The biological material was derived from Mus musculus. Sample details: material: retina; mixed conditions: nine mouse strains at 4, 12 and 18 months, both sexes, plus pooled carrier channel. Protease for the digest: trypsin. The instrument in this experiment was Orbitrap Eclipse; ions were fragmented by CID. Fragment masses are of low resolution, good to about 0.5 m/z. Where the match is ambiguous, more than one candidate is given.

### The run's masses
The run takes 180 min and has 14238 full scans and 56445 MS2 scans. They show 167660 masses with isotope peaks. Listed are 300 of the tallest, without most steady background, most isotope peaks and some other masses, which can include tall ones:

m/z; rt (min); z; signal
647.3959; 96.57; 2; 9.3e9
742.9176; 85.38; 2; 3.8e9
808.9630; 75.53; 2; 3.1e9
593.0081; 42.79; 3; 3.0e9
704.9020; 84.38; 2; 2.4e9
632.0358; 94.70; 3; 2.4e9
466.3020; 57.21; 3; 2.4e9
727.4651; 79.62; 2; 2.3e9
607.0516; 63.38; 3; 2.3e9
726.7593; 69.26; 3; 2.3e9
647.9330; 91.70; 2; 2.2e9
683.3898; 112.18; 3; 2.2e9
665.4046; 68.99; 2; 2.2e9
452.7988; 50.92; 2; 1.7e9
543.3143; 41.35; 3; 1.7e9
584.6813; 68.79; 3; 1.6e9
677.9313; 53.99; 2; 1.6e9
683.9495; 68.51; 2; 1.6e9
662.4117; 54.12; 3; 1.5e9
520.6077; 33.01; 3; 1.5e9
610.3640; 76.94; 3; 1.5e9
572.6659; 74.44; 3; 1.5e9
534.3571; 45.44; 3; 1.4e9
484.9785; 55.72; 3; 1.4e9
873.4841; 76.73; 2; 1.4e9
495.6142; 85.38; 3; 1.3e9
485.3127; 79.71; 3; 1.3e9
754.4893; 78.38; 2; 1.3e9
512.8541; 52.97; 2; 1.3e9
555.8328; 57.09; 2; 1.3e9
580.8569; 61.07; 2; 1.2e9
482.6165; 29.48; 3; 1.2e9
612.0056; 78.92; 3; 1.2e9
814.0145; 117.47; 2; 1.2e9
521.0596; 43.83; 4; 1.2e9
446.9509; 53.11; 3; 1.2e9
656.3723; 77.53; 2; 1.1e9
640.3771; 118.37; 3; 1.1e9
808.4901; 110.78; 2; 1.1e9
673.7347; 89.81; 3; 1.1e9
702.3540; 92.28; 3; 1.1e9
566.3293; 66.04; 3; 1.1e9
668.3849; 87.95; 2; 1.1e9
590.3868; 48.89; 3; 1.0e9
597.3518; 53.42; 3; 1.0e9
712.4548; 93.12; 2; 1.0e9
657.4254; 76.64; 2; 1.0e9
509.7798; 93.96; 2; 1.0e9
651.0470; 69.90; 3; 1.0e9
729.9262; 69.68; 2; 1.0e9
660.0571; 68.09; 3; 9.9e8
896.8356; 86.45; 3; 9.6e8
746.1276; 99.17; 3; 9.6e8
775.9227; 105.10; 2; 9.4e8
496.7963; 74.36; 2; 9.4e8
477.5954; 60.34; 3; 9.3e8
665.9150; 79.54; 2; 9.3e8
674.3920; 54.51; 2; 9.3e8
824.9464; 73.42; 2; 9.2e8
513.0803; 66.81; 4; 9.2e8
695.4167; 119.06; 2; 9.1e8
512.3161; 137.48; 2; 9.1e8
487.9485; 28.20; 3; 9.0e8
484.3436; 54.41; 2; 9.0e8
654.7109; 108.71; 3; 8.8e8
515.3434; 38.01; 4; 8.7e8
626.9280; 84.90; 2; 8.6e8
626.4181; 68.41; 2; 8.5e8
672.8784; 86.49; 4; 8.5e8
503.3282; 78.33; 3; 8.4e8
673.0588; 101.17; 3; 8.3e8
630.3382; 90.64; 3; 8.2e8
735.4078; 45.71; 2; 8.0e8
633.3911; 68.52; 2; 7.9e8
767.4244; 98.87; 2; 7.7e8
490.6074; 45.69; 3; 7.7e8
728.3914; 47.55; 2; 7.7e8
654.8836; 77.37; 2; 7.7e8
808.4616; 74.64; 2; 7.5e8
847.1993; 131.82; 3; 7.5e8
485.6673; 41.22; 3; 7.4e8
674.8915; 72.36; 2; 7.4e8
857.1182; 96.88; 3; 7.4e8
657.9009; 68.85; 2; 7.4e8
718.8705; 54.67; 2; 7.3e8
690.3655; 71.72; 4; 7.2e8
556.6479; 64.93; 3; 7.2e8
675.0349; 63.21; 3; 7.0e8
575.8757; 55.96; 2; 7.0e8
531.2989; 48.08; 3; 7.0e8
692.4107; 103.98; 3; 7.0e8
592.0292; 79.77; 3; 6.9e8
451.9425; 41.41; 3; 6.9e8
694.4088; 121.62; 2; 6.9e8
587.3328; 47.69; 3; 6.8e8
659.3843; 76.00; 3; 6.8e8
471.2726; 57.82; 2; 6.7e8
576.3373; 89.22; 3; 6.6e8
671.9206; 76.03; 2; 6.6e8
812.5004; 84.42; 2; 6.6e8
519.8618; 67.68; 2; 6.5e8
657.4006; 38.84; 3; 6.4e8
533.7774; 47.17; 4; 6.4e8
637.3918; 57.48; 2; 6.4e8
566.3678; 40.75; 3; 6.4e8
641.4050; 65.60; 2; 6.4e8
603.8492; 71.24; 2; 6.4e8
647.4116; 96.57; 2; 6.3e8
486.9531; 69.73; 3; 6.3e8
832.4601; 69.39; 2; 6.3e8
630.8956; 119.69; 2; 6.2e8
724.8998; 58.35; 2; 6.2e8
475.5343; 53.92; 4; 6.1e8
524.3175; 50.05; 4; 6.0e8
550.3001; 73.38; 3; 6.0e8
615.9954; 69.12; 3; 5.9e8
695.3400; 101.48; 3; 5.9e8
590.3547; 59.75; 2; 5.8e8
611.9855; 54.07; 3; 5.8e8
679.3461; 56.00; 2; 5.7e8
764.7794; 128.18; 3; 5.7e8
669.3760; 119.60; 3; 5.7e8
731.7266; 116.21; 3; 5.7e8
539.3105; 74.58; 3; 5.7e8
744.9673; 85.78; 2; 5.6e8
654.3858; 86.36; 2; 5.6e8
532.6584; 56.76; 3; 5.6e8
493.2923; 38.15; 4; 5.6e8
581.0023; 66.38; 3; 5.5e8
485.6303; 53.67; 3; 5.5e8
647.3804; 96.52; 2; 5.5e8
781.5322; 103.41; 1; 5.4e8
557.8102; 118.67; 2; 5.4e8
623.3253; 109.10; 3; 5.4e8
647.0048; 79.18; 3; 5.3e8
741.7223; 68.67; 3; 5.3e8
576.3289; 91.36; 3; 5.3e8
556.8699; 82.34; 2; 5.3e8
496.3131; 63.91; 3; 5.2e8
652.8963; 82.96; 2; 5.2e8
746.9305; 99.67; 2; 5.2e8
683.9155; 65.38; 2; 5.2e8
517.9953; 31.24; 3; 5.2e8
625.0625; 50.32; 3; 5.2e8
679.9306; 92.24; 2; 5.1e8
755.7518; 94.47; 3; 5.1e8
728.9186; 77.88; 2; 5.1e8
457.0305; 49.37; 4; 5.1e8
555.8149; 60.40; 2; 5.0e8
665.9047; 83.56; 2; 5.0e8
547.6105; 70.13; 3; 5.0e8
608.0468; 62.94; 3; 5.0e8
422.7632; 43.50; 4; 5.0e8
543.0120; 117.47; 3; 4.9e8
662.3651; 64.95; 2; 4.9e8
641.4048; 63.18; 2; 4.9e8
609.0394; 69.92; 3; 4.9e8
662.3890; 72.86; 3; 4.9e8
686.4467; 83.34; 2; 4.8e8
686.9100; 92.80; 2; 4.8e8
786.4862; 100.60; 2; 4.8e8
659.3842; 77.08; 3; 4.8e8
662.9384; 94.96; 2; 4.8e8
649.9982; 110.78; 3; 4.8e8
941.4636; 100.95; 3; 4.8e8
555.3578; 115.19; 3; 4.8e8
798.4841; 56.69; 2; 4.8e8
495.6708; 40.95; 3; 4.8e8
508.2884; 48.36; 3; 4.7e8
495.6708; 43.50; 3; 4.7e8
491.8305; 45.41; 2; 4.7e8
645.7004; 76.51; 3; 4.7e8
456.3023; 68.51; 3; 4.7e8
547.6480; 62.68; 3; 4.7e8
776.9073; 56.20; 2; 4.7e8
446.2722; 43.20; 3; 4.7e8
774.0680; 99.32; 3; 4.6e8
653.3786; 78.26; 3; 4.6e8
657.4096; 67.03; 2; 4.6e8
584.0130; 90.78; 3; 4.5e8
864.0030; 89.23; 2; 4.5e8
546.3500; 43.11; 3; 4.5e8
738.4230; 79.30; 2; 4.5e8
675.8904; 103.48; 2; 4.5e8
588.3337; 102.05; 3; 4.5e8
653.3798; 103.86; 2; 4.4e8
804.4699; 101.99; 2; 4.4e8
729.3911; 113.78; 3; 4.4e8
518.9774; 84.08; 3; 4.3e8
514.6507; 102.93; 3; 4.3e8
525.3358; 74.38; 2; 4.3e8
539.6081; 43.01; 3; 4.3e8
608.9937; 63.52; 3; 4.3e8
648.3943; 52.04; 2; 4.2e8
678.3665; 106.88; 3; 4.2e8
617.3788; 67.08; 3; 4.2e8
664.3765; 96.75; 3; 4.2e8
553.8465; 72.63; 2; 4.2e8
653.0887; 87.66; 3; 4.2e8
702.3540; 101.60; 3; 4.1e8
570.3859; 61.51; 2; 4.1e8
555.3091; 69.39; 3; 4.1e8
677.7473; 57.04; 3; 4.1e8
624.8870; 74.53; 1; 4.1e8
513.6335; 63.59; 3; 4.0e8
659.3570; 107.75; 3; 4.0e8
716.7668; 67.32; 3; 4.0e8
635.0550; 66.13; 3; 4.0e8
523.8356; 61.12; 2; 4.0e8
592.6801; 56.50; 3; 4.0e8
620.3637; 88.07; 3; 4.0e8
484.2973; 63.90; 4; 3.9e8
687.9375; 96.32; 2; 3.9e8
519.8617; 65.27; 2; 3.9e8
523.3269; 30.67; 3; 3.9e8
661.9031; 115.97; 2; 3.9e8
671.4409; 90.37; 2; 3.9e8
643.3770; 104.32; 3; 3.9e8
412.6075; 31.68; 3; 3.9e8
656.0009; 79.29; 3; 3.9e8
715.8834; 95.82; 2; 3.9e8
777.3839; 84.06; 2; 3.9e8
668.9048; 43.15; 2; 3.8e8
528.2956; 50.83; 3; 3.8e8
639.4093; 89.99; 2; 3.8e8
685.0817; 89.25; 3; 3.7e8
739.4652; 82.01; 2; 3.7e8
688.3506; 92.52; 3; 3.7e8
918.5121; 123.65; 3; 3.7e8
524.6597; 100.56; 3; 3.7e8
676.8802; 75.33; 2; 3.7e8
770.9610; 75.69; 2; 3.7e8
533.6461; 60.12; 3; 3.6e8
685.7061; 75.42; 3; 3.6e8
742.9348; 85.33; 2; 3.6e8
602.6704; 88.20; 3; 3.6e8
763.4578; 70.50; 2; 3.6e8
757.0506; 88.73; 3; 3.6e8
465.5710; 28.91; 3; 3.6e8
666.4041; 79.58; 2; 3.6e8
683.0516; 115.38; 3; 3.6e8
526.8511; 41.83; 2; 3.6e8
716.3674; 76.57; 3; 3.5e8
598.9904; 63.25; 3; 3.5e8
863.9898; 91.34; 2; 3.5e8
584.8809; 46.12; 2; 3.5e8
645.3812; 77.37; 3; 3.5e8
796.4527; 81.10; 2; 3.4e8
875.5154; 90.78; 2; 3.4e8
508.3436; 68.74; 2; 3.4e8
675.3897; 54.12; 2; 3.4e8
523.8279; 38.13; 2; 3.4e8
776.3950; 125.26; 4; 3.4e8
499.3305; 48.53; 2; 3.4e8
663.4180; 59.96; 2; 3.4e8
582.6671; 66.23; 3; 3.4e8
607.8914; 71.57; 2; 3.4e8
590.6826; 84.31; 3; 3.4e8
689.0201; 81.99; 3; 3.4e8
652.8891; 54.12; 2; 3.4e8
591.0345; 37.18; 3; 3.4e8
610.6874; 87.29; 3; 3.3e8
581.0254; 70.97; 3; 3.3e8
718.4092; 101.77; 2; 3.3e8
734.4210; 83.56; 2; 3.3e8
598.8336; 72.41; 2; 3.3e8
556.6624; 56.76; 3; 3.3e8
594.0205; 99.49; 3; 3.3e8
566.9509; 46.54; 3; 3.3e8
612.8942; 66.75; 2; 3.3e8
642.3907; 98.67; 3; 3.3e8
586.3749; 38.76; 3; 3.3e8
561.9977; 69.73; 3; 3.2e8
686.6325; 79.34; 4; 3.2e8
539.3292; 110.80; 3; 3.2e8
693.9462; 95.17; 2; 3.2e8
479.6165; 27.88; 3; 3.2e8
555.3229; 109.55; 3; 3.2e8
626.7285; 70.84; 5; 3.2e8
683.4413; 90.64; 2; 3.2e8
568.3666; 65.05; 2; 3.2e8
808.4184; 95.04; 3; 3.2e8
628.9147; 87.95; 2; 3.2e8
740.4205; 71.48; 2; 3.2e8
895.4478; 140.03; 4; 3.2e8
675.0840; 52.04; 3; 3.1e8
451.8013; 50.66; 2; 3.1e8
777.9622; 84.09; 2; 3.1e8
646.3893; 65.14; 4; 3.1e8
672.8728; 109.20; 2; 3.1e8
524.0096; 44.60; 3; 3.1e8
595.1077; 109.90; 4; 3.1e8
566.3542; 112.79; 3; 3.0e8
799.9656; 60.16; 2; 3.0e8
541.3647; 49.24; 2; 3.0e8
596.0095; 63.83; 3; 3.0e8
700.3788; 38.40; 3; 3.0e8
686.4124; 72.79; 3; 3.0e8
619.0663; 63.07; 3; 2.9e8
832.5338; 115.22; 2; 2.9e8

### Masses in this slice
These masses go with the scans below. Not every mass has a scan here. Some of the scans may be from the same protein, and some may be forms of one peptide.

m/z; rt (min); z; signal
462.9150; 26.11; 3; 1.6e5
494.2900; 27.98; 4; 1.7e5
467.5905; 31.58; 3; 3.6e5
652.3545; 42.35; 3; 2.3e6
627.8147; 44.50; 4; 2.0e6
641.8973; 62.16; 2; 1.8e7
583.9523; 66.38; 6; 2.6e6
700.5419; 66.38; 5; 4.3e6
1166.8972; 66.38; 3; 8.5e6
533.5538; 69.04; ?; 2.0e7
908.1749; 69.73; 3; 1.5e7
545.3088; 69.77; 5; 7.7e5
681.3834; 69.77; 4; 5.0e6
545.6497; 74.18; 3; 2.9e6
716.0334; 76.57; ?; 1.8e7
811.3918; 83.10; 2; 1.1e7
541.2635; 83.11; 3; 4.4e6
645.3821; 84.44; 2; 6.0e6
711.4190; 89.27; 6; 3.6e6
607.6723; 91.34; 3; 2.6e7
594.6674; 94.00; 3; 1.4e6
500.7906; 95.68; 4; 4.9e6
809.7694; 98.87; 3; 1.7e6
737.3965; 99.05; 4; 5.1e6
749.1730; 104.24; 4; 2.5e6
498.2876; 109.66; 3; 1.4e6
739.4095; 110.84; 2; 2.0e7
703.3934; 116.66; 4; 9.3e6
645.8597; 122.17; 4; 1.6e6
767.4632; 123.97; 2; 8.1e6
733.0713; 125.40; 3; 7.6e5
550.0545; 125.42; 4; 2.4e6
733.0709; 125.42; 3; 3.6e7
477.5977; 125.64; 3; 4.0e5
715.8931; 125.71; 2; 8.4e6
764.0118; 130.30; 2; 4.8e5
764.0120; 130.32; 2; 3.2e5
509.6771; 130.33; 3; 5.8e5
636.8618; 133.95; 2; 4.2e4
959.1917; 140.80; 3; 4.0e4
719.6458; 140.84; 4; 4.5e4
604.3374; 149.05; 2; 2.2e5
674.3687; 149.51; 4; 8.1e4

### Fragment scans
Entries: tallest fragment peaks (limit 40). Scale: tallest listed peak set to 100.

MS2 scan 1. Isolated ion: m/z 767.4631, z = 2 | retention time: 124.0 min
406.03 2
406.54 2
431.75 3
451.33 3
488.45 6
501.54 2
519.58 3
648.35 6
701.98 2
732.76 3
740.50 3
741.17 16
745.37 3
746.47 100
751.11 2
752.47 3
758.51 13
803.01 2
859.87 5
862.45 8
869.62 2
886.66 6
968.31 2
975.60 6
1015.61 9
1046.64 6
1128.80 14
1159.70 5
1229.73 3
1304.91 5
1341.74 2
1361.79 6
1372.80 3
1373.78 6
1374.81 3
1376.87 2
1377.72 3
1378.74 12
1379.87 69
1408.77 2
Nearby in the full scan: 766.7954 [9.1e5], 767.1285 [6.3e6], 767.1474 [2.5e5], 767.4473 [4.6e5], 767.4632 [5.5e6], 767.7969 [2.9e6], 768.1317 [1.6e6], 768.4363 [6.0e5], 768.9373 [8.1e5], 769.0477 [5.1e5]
Ranking:
1. (tmtpro)-TLEDVLALSLR, firm, 99%
Assigned peaks: y4 488.45, b2-H2O 501.54, b3 648.35, b4-H2O 745.37, p-H2O++ 758.51, b5 862.45, y8-NH3 869.62, y8 886.66, b6 975.60, y9 1015.61, b7 1046.64, y10 1128.80, b8 1159.70, b10-H2O 1341.74

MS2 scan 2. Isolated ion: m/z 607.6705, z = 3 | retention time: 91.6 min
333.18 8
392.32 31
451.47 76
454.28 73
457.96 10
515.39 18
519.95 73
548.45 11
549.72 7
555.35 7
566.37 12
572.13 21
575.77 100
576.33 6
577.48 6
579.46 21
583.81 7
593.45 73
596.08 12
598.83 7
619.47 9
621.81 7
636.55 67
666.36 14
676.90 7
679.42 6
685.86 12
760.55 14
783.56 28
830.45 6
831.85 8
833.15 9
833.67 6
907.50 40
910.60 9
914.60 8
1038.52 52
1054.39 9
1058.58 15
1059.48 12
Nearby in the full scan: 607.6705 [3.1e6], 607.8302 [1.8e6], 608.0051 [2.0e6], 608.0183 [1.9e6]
Ranking:
1. (tmtpro)-LNNNFMFGQK(tmtpro), firm, 99%
Assigned peaks: y4++ 392.32, y1 451.47, b5++ 454.28, y5++ 457.96, b2-NH3 515.39, b6++ 519.95, y2 579.46, b7++ 593.45, y3-NH3 619.47, b8++ 621.81, y3 636.55, b9-H2O++ 676.90, b9++ 685.86, b4 760.55, y4 783.56, b5 907.50, y5 914.60, b6 1038.52

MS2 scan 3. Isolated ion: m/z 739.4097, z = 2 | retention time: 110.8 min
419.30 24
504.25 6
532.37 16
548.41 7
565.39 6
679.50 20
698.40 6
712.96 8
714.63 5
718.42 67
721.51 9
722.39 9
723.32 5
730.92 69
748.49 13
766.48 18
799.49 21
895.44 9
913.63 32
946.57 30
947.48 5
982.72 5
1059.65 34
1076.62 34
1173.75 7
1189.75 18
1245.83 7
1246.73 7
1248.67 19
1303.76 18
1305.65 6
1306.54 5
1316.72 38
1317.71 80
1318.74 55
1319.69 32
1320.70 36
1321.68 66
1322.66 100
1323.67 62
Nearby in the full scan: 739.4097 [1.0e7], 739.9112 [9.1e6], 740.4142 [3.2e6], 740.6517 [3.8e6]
Ranking:
1. (tmtpro)-NIFSFYLNR, firm, 99%
Assigned peaks: b1 419.30, b2 532.37, y4-NH3 548.41, y4 565.39, b3 679.50, b4-H2O 748.49, b4 766.48, y6 799.49, b5-H2O 895.44, b5 913.63, y7 946.57, y7 M+1 947.48, y8 1059.65, b6 1076.62, b7 1189.75, b8 1303.76

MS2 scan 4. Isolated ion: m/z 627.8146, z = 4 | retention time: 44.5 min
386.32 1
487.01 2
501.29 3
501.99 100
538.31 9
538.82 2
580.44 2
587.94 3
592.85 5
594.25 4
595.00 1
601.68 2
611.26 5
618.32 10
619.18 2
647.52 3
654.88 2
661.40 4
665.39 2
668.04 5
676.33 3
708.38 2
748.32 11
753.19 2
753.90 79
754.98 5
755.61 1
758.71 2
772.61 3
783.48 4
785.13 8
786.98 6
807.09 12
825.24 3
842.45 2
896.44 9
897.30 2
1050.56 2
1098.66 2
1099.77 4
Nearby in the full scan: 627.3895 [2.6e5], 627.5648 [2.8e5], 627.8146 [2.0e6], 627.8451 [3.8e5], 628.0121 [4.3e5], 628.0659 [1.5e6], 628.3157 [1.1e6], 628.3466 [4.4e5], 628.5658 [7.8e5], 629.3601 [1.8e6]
Ranking:
1. (tmtpro)-C(cam)EAC(cam)APGHFGDPSK(tmtpro)PGGR, firm, 99%
Assigned peaks: y7++ 501.99, y13+++ 538.31, y9++ 587.94, b2 594.25, y10++ 661.40, b9++ 668.04, b11++ 753.90, y12++ 758.71, y13++ 807.09, b4 825.24, b5 896.44, b5 M+1 897.30

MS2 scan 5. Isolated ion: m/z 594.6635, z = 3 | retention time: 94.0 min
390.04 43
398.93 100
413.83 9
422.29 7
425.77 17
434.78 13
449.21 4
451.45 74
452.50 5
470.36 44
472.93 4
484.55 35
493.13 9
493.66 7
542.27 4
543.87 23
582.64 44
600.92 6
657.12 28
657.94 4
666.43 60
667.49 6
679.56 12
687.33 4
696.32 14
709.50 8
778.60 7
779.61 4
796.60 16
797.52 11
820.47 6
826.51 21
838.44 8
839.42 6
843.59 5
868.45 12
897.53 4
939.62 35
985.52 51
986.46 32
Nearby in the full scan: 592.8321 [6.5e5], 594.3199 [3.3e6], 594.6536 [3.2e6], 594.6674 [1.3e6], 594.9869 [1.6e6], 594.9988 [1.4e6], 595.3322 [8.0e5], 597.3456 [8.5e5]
Ranking:
1. (tmtpro)-ALESYAFNMK(tmtpro), firm, 99%
Assigned peaks: y4++ 422.29, b5-H2O++ 425.77, b5++ 434.78, y1 451.45, y1 M+1 452.50, b6++ 470.36, b7++ 543.87, y2 582.64, b8++ 600.92, b9++ 666.43, y3-NH3 679.56, y3 696.32, y4-NH3 826.51, y4 843.59, b5 868.45, b6 939.62

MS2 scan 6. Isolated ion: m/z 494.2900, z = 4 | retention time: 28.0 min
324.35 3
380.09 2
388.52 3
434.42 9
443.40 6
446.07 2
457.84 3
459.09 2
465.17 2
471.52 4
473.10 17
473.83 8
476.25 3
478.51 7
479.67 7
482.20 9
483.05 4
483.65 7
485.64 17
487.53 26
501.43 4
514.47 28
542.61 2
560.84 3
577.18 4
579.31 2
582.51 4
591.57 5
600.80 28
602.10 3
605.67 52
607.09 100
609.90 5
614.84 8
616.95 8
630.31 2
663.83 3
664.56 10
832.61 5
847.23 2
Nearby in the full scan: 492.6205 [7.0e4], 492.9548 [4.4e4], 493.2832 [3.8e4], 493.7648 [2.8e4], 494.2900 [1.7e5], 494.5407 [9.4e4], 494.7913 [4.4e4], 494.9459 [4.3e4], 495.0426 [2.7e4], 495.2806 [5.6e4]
Ranking:
1. (tmtpro)-EGRPQEPTPAK(tmtpro)R, good, 85%
Assigned peaks: b1 434.42, y6++ 487.53, b6++ 501.43, y11+++ 514.47, b8++ or b11+++ 600.80, y8-H2O++ or y2 607.09, b3-NH3 630.31, y9++ 664.56

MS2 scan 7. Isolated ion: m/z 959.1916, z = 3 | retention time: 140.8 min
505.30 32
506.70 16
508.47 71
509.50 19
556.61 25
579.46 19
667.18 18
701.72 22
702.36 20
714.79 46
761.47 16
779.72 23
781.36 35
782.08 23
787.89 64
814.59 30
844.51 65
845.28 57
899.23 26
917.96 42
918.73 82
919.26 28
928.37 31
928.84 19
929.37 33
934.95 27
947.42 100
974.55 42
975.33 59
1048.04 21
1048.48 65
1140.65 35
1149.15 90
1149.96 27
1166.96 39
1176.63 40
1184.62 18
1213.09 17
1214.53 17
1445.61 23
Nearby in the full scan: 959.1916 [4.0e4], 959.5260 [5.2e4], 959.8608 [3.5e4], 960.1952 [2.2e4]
Ranking:
1. (tmtpro)-TVPVLDTNDSVELFIFDSAGK(tmtpro), good, 90%
Assigned peaks: b2 505.30, y2 508.47, y2 M+1 509.50, y3 579.46, y5 781.36, b12++ 787.89, b5 814.59, b13++ 844.51, b14++ 917.96, y6 928.37, b6 929.37, b16++ 1048.48, b18++ 1149.15, b19++ 1184.62, b20++ 1213.09, b11 1445.61

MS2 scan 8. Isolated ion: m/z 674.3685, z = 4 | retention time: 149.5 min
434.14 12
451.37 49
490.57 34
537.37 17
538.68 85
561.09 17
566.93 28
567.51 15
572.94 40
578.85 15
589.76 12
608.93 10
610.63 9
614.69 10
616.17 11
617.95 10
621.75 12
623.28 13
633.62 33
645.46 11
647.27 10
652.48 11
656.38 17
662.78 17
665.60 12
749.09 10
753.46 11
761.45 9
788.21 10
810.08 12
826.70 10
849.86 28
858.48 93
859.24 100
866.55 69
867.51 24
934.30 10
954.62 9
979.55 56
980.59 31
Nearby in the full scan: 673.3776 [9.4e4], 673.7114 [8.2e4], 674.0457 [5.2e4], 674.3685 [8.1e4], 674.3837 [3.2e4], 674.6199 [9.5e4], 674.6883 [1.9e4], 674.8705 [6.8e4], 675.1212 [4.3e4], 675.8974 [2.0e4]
Ranking:
1. (tmtpro)-FLDGELPLDSFIDVYQSK(tmtpro), good, 90%
Assigned peaks: y1 451.37, a2 537.37, y7++ 578.85, a3 or y8++ 652.48, y10++ 753.46, y11++ 810.08, b12++ 826.70, y12++ 858.48, b5 866.55, b5 M+1 867.51, b6 or y14++ 979.55

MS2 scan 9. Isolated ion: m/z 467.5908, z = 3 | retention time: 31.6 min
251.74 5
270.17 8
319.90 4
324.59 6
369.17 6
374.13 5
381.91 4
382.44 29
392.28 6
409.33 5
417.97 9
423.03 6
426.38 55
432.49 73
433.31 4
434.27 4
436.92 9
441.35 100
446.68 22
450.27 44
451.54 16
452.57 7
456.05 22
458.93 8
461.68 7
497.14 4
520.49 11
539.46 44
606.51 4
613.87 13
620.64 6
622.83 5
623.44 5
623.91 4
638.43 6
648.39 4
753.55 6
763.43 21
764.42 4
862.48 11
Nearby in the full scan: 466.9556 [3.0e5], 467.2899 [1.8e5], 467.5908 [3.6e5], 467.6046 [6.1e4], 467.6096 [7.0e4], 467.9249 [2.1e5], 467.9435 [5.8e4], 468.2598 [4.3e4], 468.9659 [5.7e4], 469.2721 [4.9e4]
Ranking:
1. (tmtpro)-SQQDVLGGHR, firm, 99%
Assigned peaks: y5++ 270.17, y6++ 319.90, y3 369.17, b4++ 382.44, b1 392.28, y4-NH3 409.33, y4 426.38, y8++ 441.35, b2 520.49, y5 539.46, b9++ 613.87, y6 638.43, b3 648.39, y7 753.55, b4 763.43, b4 M+1 764.42, b5 862.48

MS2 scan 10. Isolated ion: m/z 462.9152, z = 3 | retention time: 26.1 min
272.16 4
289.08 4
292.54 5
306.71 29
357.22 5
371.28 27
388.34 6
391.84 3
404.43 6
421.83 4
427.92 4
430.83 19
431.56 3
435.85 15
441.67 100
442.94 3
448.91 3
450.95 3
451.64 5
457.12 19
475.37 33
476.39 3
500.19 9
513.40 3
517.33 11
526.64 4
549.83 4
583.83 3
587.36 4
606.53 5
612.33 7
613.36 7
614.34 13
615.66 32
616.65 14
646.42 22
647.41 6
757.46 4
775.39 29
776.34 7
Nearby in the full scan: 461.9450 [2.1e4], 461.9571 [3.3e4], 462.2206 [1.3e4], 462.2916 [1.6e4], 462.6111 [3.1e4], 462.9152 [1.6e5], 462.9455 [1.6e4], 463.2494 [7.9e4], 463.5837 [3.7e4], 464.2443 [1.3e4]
Ranking:
1. (tmtpro)-VAHEEEVNR, firm, 99%
Assigned peaks: y2-NH3 272.16, y2 289.08, b3++ 306.71, b4++ or y3-NH3 371.28, b1 404.43, b5++ 435.85, b2 475.37, b2 M+1 476.39, b6++ or y4-NH3 500.19, y4 517.33, b7++ 549.83, b3 612.33, y5 646.42, y5 M+1 647.41, y6 775.39, y6 M+1 776.34

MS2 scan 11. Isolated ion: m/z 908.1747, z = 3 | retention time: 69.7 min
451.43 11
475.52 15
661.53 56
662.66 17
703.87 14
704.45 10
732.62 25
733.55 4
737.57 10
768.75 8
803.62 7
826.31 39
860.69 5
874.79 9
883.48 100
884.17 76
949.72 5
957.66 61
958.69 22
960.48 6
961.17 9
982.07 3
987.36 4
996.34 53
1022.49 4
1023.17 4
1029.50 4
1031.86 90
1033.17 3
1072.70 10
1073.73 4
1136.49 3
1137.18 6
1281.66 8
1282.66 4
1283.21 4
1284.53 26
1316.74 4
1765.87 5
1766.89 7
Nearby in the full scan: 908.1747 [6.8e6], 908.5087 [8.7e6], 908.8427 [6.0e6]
Ranking:
1. (tmtpro)-K(tmtpro)PDQTLDEDDPGAAPLK(tmtpro), firm, 99%
Assigned peaks: y1 451.43, b3++ 475.52, y3 661.53, y3 M+1 662.66, b7++ 703.87, y4 732.62, y4 M+1 733.55, b1 737.57, b8++ 768.75, y5 803.62, b9++ 826.31, y6 860.69, b10-H2O++ 874.79, b10++ 883.48, b3 949.72, y7 957.66, y7 M+1 958.69, b12++ 960.48, b13++ 996.34, b14++ 1031.86, y8 1072.70, y8 M+1 1073.73, y10 1316.74, b10 1765.87

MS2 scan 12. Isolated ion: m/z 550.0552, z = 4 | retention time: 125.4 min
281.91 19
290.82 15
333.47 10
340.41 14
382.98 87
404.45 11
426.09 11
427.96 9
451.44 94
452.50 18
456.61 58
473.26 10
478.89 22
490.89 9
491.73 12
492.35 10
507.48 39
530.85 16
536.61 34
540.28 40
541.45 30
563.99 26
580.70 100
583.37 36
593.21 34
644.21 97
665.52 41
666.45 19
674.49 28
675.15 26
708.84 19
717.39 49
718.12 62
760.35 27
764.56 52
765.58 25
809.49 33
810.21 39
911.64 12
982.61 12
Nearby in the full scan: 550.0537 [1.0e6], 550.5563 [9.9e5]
Ranking:
1. (tmtpro)-VFNVFC(cam)LYGNVEK(tmtpro), firm, 99%
Assigned peaks: y2++ 290.82, b3++ 333.47, y3++ 340.41, b1 404.45, y5++ 426.09, y1 451.44, y1 M+1 452.50, y6++ 507.48, b6++ 536.61, y7++ 563.99, y2 580.70, b7++ 593.21, y8++ 644.21, b3 665.52, b3 M+1 666.45, b8++ 674.49, y9++ 717.39, b10++ 760.35, b4 764.56, b4 M+1 765.58, b11++ 809.49, b5 911.64

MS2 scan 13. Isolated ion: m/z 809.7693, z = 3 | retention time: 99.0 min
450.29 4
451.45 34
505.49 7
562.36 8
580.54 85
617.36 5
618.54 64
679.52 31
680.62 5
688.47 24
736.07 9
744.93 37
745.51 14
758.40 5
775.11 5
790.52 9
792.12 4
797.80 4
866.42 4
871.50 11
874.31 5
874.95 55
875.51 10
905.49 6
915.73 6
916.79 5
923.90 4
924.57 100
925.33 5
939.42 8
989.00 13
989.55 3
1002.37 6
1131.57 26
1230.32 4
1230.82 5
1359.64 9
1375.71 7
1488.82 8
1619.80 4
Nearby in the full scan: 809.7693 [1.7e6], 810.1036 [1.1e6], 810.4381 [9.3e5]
Ranking:
1. (tmtpro)-SLLPNSSQDELMEVEK(tmtpro), firm, 99%
Assigned peaks: y1 451.45, b2 505.49, y2-H2O 562.36, y2 580.54, b3 618.54, y3 679.52, y3 M+1 680.62, b10++ 688.47, b11-H2O++ 736.07, b11++ 744.93, y4-H2O 790.52, b13++ 874.95, y13++ 905.49, b14-H2O++ 915.73, b14++ 924.57, y5 939.42, b15++ 989.00, b8 1131.57, b10 1375.71, b11 1488.82, b12 1619.80

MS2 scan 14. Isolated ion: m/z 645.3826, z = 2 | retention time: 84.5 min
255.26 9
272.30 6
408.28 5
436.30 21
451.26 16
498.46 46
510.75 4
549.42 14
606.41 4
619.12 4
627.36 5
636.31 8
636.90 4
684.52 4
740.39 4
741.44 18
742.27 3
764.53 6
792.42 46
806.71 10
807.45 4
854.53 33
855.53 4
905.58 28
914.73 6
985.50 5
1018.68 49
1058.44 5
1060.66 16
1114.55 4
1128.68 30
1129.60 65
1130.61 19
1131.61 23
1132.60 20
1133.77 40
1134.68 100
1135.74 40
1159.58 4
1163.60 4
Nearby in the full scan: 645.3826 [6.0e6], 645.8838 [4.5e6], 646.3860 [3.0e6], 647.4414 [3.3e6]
Ranking:
1. (tmtpro)-MLGGEIIPR, firm, 99%
Assigned peaks: y2-NH3 255.26, y2 272.30, a1 408.28, b1 436.30, y4 498.46, b2 549.42, b3 606.41, y5 627.36, y6 684.52, y7 741.44, y7 M+1 742.27, a5 764.53, b5 792.42, y8 854.53, y8 M+1 855.53, b6 905.58, b7 1018.68

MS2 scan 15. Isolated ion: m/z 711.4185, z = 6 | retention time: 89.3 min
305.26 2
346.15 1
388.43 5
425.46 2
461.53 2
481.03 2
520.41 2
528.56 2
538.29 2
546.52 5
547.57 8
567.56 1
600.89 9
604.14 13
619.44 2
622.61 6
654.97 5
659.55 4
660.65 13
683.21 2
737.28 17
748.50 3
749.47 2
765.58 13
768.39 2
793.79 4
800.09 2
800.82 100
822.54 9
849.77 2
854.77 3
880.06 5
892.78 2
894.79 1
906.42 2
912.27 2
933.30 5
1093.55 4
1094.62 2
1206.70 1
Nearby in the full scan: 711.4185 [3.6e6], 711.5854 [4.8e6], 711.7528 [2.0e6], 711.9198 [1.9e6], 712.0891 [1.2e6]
Ranking:
1. (tmtpro)-SQVETEDLILK(tmtpro)PGVVHVIDIDRGEEK(tmtpro)K(tmtpro), good, 90%
Assigned peaks: b7++ 547.57, b8++ 604.14, b3 619.44, b9++ 660.65, b4 748.50, b4 M+1 749.47, y16+++ 800.82, y10++ 906.42, b11++ 933.30, b7 1093.55, b7 M+1 1094.62, b8 1206.70

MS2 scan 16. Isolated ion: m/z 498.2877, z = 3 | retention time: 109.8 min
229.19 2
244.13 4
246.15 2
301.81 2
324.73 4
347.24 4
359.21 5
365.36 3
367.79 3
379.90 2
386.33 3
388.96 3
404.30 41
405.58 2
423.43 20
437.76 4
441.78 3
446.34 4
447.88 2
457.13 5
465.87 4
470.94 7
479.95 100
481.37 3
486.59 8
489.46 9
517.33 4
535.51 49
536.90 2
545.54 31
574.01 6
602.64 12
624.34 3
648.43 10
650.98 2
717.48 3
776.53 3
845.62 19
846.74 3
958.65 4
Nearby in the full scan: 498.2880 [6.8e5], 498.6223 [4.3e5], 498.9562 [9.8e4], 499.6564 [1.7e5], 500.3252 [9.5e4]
Ranking:
1. (tmtpro)-ALLDQLMGTAR, firm, 99%
Assigned peaks: y2-NH3 229.19, y2 246.15, y6++ 324.73, y3 347.24, y4-H2O 386.33, y7++ 388.96, y4 404.30, b5++ 423.43, y8++ 446.34, b6-H2O++ 470.94, b6++ 479.95, b2 489.46, y5-H2O 517.33, y5 535.51, b7++ 545.54, b8++ 574.01, b3 602.64, y6 648.43, b10-H2O++ 650.98, b4 717.48, y7 776.53, b5 845.62, b5 M+1 846.74, b6 958.65

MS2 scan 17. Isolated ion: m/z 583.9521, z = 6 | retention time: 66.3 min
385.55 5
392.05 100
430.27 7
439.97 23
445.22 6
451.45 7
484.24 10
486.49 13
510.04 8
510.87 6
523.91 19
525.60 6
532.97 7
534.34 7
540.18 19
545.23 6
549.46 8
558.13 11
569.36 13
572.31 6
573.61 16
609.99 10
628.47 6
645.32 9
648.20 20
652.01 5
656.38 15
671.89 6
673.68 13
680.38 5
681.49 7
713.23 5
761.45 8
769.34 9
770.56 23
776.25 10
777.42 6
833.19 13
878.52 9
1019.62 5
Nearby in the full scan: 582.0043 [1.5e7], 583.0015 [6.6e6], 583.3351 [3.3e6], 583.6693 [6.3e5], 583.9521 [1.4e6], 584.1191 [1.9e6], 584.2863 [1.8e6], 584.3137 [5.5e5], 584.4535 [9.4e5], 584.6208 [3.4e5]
Ranking:
1. (tmtpro)-NDQDTWDYTNPNLSGQGDPGSNPNK(tmtpro)R, good, 90%
Assigned peaks: b2 534.34, y13+++ 540.18, b3-NH3 or y9++ 645.32, y16+++ 648.20, y10++ 673.68, b5 878.52, y6 1019.62

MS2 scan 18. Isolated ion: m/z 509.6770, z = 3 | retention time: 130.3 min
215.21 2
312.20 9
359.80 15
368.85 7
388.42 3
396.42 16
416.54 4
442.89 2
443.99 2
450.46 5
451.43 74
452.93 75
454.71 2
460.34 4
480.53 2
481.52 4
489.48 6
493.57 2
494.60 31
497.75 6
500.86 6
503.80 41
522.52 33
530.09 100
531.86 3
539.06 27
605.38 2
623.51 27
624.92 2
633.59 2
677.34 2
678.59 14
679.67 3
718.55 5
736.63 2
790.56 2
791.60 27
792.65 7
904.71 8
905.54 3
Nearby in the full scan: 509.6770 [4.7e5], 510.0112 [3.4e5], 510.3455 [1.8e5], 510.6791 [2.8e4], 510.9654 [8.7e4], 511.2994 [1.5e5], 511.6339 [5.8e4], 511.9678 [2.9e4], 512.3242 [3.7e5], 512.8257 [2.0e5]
Ranking:
1. (tmtpro)-LLFILTAK(tmtpro), firm, 99%
Assigned peaks: y3++ 312.20, y4-H2O++ 359.80, y4++ 368.85, b4++ 396.42, y5-H2O++ 416.54, b5-H2O++ 443.99, y1 451.43, b5++ 452.93, b6-H2O++ 494.60, y2 522.52, b7-H2O++ 530.09, b7++ 539.06, y3 623.51, b3 678.59, b3 M+1 679.67, y4-H2O 718.55, y4 736.63, b4 791.60, b4 M+1 792.65, b5 904.71, b5 M+1 905.54

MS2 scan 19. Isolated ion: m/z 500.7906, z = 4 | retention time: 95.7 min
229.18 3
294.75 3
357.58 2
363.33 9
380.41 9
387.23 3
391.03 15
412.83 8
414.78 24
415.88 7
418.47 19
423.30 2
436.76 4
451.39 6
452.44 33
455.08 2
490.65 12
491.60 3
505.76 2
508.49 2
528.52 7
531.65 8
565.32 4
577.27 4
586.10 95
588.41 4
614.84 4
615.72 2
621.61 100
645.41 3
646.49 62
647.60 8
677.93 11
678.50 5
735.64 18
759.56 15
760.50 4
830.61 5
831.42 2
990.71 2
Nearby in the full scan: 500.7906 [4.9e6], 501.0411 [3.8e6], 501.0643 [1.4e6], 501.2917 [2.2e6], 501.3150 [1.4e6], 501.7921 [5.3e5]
Ranking:
1. (tmtpro)-ILDIAC(cam)WVHHK(tmtpro), firm, 99%
Assigned peaks: y2++ 294.75, y3++ 363.33, b4++ 380.41, y6+++ 391.03, y4++ 412.83, y7+++ 414.78, b1 418.47, y1 451.39, y8+++ 452.44, y9+++ 490.65, b2 531.65, y6++ 586.10, y2 588.41, y7++ 621.61, b3 646.49, b3 M+1 647.60, y8++ 677.93, y9++ 735.64, b4 759.56, b4 M+1 760.50, b5 830.61, b5 M+1 831.42, b6 990.71

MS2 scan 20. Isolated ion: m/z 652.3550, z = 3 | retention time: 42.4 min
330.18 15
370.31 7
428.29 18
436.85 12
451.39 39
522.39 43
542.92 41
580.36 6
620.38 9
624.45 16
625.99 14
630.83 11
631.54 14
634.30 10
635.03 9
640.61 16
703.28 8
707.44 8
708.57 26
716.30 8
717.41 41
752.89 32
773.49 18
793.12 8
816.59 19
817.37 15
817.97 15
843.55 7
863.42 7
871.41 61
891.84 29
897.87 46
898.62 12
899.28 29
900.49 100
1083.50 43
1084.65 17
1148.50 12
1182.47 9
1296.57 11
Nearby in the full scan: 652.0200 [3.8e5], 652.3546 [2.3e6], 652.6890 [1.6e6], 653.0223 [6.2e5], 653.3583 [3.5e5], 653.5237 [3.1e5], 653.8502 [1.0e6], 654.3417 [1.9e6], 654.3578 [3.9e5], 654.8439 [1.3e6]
Ranking:
1. (tmtpro)-SSTQYPDVNHAK(tmtpro), firm, 99%
Assigned peaks: y6+++ or y3++ 330.18, y5++ 436.85, y1 451.39, y2 522.39, y7++ 542.92, b3 580.36, y8++ 624.45, b10-H2O++ or b4 708.57, b10++ 717.41, b11++ 752.89, y4 773.49, a5 843.55, b5 871.41, b7 1083.50, b9 1296.57

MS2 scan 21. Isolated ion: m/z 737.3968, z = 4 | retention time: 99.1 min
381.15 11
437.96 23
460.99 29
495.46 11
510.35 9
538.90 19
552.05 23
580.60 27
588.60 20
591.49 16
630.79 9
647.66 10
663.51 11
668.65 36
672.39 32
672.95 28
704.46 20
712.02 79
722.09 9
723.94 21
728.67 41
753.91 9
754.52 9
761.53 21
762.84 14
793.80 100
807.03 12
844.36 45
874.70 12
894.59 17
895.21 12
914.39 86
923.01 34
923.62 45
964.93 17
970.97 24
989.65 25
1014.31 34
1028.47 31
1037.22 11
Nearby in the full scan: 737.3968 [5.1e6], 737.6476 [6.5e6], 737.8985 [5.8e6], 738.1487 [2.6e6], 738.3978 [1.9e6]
Ranking:
1. (tmtpro)-NTAIGIDLGTTYSC(cam)VGVFQHGK(tmtpro), firm, 99%
Assigned peaks: y5++ 460.99, y6++ 510.35, y7++ 538.90, y8++ 588.60, b3 591.49, y9++ 668.65, b11-H2O++ 672.39, b4 704.46, y10++ 712.02, b5 761.53, b12++ 762.84, y11++ 793.80, y12++ 844.36, b6 874.70, y13++ 894.59, y14++ 923.01, b16++ 964.93, b7 989.65, b17++ 1014.31, y16++ 1037.22

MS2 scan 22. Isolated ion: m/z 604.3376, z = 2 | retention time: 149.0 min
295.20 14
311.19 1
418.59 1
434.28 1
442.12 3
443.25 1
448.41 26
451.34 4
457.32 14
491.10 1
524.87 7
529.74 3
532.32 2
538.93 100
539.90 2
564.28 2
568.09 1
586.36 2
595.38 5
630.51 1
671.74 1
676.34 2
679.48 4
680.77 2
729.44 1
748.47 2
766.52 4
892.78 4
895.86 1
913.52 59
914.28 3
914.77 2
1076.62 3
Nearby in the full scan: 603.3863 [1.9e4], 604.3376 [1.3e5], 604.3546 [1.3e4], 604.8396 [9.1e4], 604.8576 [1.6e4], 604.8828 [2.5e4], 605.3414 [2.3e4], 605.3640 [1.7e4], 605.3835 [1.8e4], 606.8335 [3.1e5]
Against scan 3, the neutral mass is about 270.14 Da lighter. Shared peaks include scan 3's b3, b4, b5 and b6. Shifted by that mass: that scan's y4 to 295.20 (y2 here).
Ranking:
1. (tmtpro)-NIFSFYL, firm, 99%
Assigned peaks: y2 295.20, y3 442.12, y3 M+1 443.25, p-H2O++ 595.38, b3 679.48, b4-H2O 748.47, b4 766.52, b5 913.52, b6 1076.62

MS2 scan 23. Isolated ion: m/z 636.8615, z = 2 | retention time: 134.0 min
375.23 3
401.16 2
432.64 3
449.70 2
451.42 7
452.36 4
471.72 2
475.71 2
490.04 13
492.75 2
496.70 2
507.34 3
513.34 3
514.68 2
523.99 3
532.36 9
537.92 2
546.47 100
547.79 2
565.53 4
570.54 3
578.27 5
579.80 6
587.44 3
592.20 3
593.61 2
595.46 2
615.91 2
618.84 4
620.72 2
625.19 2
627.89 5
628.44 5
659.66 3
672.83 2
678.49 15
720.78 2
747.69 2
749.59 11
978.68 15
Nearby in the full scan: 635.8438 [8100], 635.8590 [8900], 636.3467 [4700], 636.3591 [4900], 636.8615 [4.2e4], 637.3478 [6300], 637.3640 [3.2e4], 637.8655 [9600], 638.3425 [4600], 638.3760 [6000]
Ranking:
1. (tmtpro)-FLLADNLY, firm, 99%
Assigned peaks: y4-NH3 507.34, b2 565.53, y5-NH3 578.27, y5 595.46, b3 678.49, b4 749.59, b6 978.68

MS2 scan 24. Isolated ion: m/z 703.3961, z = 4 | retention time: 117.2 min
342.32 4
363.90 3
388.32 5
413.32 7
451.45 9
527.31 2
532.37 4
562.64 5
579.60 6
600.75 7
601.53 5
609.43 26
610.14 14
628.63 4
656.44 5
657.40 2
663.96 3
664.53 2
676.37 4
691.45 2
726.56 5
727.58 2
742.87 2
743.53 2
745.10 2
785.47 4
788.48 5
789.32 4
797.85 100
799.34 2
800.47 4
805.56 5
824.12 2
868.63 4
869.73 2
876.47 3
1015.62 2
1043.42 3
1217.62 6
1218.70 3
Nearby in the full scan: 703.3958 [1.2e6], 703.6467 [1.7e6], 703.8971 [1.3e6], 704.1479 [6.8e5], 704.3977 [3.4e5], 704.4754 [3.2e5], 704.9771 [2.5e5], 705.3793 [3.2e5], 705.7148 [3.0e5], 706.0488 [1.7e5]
Ranking:
1. (ac)-ADLANEEK(tmtpro)PAVAPSVFVFQK(tmtpro), firm, 99%
Assigned peaks: b3 342.32, y3++ 363.90, b4 413.32, y1 451.45, y2 579.60, b8++ 609.43, y8++ 628.63, b6 656.44, b6 M+1 657.40, y9++ 663.96, y3 726.56, y3 M+1 727.58, b7 785.47, y12++ 797.85, b17++ 1043.42, b8 1217.62, b8 M+1 1218.70

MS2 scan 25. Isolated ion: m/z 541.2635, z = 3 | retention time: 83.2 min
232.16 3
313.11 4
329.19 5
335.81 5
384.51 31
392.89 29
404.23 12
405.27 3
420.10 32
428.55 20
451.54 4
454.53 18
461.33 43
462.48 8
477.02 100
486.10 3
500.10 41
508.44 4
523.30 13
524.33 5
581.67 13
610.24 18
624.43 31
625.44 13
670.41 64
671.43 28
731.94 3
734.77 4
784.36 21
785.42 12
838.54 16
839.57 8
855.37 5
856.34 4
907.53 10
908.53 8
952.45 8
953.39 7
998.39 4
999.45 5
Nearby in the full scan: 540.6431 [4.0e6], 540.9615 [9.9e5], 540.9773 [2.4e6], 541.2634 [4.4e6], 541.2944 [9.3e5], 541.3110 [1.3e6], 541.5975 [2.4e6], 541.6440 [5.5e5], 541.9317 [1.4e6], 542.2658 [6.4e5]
Ranking:
1. (tmtpro)-AFFPAC(cam)YGGDGR, firm, 99%
Assigned peaks: y2 232.16, y3-H2O 329.19, y7++ 392.89, y4 404.23, y4 M+1 405.27, y8++ 428.55, y5 461.33, y5 M+1 462.48, y9++ 477.02, b6++ 500.10, b2 523.30, b2 M+1 524.33, b7++ 581.67, b8++ 610.24, b3 670.41, b3 M+1 671.43, y7 784.36, y7 M+1 785.42, b5 838.54, b5 M+1 839.57, y8 855.37, y9 952.45

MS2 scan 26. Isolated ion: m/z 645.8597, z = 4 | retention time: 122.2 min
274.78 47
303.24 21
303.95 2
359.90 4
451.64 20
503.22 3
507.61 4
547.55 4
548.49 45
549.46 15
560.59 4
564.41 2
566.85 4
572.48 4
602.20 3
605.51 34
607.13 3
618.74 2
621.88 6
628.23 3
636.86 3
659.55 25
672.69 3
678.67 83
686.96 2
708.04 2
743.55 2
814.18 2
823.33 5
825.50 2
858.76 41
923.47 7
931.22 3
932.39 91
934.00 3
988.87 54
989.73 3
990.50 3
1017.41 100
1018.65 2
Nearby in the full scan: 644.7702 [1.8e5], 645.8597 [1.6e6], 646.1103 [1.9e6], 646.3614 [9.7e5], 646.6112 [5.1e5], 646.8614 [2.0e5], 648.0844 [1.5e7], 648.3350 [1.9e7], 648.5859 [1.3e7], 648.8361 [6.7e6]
Ranking:
1. (tmtpro)-YPIFFFGTHETAFLGPK(tmtpro), firm, 99%
Assigned peaks: y2++ 274.78, y3++ 303.24, y4++ 359.90, y1 451.64, b2-H2O 547.55, y2 548.49, y2 M+1 549.46, y3 605.51, b3 678.67, b9++ 708.04, b11++ 823.33, b4 825.50, b12++ 858.76, b13++ 932.39, b14++ 988.87, b15++ 1017.41

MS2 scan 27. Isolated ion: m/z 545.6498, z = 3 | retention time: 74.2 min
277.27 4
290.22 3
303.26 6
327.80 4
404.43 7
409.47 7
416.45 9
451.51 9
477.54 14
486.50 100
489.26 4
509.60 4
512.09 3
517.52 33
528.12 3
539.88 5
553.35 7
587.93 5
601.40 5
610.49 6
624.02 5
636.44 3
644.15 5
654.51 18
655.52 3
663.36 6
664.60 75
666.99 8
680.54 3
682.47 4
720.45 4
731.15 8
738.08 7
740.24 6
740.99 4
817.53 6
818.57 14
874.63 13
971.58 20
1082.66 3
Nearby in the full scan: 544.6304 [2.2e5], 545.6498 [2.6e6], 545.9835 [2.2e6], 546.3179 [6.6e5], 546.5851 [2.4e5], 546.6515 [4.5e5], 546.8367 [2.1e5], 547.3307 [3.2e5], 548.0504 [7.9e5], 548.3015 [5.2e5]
Ranking:
1. (tmtpro)-VLFPGYTHLQR, firm, 99%
Assigned peaks: y4++ 277.27, y2 303.26, y5++ 327.80, b1 404.43, y6++ 409.47, y3 416.45, y8-H2O++ 477.54, y8++ 486.50, b2 517.52, y4 553.35, b8++ 610.49, y5 654.51, y5 M+1 655.52, b3 664.60, b9++ 666.99, b10++ 731.15, y6 817.53, b5 818.57, y7 874.63, y8 971.58, b7 1082.66

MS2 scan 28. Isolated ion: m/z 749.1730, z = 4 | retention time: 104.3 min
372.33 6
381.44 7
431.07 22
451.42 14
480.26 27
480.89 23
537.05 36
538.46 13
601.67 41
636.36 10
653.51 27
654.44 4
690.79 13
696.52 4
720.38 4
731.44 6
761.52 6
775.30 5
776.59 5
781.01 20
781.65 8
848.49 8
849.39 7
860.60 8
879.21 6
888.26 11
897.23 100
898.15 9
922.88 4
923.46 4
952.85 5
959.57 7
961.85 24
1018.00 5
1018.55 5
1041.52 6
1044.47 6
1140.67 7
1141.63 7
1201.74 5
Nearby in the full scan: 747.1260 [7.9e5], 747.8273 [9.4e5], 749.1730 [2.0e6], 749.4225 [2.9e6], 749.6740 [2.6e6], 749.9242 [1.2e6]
Ranking:
1. (tmtpro)-AQASVVVLEPGTIQTSVQEVN(deam)SK(tmtpro), good, 90%
Assigned peaks: b6++ 431.07, y1 451.42, b8++ 537.05, y2 538.46, b9++ 601.67, y3-NH3 636.36, y3 653.51, y3 M+1 654.44, b5 761.52, b13-H2O++ 776.59, y13++ 848.49, b6 860.60, y14-H2O++ 888.26, y14++ 897.23, b7 959.57, y15++ 961.85, y16++ 1018.00

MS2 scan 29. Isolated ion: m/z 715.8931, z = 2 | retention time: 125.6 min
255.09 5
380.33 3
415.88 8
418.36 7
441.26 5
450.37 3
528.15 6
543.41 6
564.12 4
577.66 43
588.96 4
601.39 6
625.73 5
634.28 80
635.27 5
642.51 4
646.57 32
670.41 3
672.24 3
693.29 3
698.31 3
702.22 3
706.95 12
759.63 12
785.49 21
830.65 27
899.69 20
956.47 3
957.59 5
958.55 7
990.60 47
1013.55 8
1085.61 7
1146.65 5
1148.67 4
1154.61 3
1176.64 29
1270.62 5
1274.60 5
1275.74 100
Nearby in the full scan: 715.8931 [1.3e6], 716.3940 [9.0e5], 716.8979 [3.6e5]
Against scan 19, this peptide measures about 569.36 Da lighter. Recurring here: that scan's b1, b3, b4, b5 and b6.
Ranking:
1. (tmtpro)-ILDIAC(cam)WVH, firm, 99%
Assigned peaks: y2 255.09, b1 418.36, y3 441.26, y4 601.39, b3 646.57, y5 672.24, p-H2O++ 706.95, b4 759.63, y6 785.49, b5 830.65, b6 990.60, y8 1013.55, a7 1148.67, b7 1176.64, b8 1275.74

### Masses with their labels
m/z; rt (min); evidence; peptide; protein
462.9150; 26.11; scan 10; (tmtpro)-VAHEEEVNR; Cep250
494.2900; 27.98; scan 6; (tmtpro)-EGRPQEPTPAK(tmtpro)R; Srrm2
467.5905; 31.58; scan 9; (tmtpro)-SQQDVLGGHR; Lama1
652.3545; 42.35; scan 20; (tmtpro)-SSTQYPDVNHAK(tmtpro); Mdh1
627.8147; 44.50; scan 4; (tmtpro)-C(cam)EAC(cam)APGHFGDPSK(tmtpro)PGGR; Lamb2
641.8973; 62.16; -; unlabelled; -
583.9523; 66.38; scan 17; (tmtpro)-NDQDTWDYTNPNLSGQGDPGSNPNK(tmtpro)R; Hnrnpl
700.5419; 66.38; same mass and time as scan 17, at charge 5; (tmtpro)-NDQDTWDYTNPNLSGQGDPGSNPNK(tmtpro)R; Hnrnpl
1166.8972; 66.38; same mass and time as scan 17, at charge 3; (tmtpro)-NDQDTWDYTNPNLSGQGDPGSNPNK(tmtpro)R; Hnrnpl
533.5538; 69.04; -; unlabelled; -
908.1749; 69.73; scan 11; (tmtpro)-K(tmtpro)PDQTLDEDDPGAAPLK(tmtpro); Bsg
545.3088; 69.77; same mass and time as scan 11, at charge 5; (tmtpro)-K(tmtpro)PDQTLDEDDPGAAPLK(tmtpro); Bsg
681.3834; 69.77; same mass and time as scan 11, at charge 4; (tmtpro)-K(tmtpro)PDQTLDEDDPGAAPLK(tmtpro); Bsg
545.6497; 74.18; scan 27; (tmtpro)-VLFPGYTHLQR; Asl
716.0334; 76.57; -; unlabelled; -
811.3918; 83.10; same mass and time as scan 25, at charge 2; (tmtpro)-AFFPAC(cam)YGGDGR; Slc32a1
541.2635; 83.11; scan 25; (tmtpro)-AFFPAC(cam)YGGDGR; Slc32a1
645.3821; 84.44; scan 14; (tmtpro)-MLGGEIIPR; Ddb1
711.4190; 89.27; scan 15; (tmtpro)-SQVETEDLILK(tmtpro)PGVVHVIDIDRGEEK(tmtpro)K(tmtpro); Aqp4
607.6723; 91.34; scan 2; (tmtpro)-LNNNFMFGQK(tmtpro); Hnrnpl
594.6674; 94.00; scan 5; (tmtpro)-ALESYAFNMK(tmtpro); Hspa1a (or a close relative)
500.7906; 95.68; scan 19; (tmtpro)-ILDIAC(cam)WVHHK(tmtpro); Ctsd
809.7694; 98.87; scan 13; (tmtpro)-SLLPNSSQDELMEVEK(tmtpro); Srrm2
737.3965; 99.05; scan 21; (tmtpro)-NTAIGIDLGTTYSC(cam)VGVFQHGK(tmtpro); Hspa1a (or a close relative)
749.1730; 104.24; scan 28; (tmtpro)-AQASVVVLEPGTIQTSVQEVN(deam)SK(tmtpro); Bsg
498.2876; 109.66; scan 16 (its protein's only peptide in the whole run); (tmtpro)-ALLDQLMGTAR; Luc7l (rests on one peptide)
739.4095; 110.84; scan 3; (tmtpro)-NIFSFYLNR; Ctsd
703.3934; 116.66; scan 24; (ac)-ADLANEEK(tmtpro)PAVAPSVFVFQK(tmtpro); Ranbp3
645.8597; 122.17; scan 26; (tmtpro)-YPIFFFGTHETAFLGPK(tmtpro); Hdgfl2 (or a close relative)
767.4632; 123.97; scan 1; (tmtpro)-TLEDVLALSLR; Lama1
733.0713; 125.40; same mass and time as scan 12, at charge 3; (tmtpro)-VFNVFC(cam)LYGNVEK(tmtpro); Hnrnpl
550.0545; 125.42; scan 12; (tmtpro)-VFNVFC(cam)LYGNVEK(tmtpro); Hnrnpl
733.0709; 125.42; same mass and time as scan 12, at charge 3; (tmtpro)-VFNVFC(cam)LYGNVEK(tmtpro); Hnrnpl
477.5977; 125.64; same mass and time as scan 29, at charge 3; (tmtpro)-ILDIAC(cam)WVH; Ctsd
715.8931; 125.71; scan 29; (tmtpro)-ILDIAC(cam)WVH; Ctsd
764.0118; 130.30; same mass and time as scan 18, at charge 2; (tmtpro)-LLFILTAK(tmtpro); Ddb1
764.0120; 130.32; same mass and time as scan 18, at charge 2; (tmtpro)-LLFILTAK(tmtpro); Ddb1
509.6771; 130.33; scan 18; (tmtpro)-LLFILTAK(tmtpro); Ddb1
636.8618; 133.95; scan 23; (tmtpro)-FLLADNLY; Vbp1
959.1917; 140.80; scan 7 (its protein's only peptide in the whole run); (tmtpro)-TVPVLDTNDSVELFIFDSAGK(tmtpro); Ift27 (rests on one peptide)
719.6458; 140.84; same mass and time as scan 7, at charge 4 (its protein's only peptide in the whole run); (tmtpro)-TVPVLDTNDSVELFIFDSAGK(tmtpro); Ift27 (rests on one peptide)
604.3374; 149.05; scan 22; (tmtpro)-NIFSFYL; Ctsd
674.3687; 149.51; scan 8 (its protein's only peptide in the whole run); (tmtpro)-FLDGELPLDSFIDVYQSK(tmtpro); Vps37b (rests on one peptide)

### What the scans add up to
- Scans 1 and 9: 2 peptides of Laminin subunit alpha-1 (Lama1, P19137). These scans cover residues 548-557 and 2032-2042 of its 3083 residues.
- Scans 2, 12 and 17: 3 peptides of Heterogeneous nuclear ribonucleoprotein L (Hnrnpl, Q8R081). These scans cover residues 275-300, 396-408 and 436-445 of its 586 residues.
- Scans 3, 19, 22 and 29: 4 peptides of Cathepsin D (Ctsd, P18242). These scans cover residues 112-122 and 225-233 of its 410 residues.
- Scans 5 and 21: 2 peptides of Heat shock 70 kDa protein 1A (Hspa1a, Q61696). These scans cover residues 4-25 and 541-550 of its 641 residues. Each could also come from a close relative.
- Scans 6 and 13: 2 peptides of Serine/arginine repetitive matrix protein 2 (Srrm2, Q8BTI8). These scans cover residues 1188-1203 and 2546-2557 of its 2703 residues.
- Scans 11 and 28: 2 peptides of Basigin (Bsg, P18572). These scans cover residues 130-152 and 354-370 of its 389 residues.
- Scans 14 and 18: 2 peptides of DNA damage-binding protein 1 (Ddb1, Q3U1J4). These scans cover residues 76-83 and 581-589 of its 1140 residues.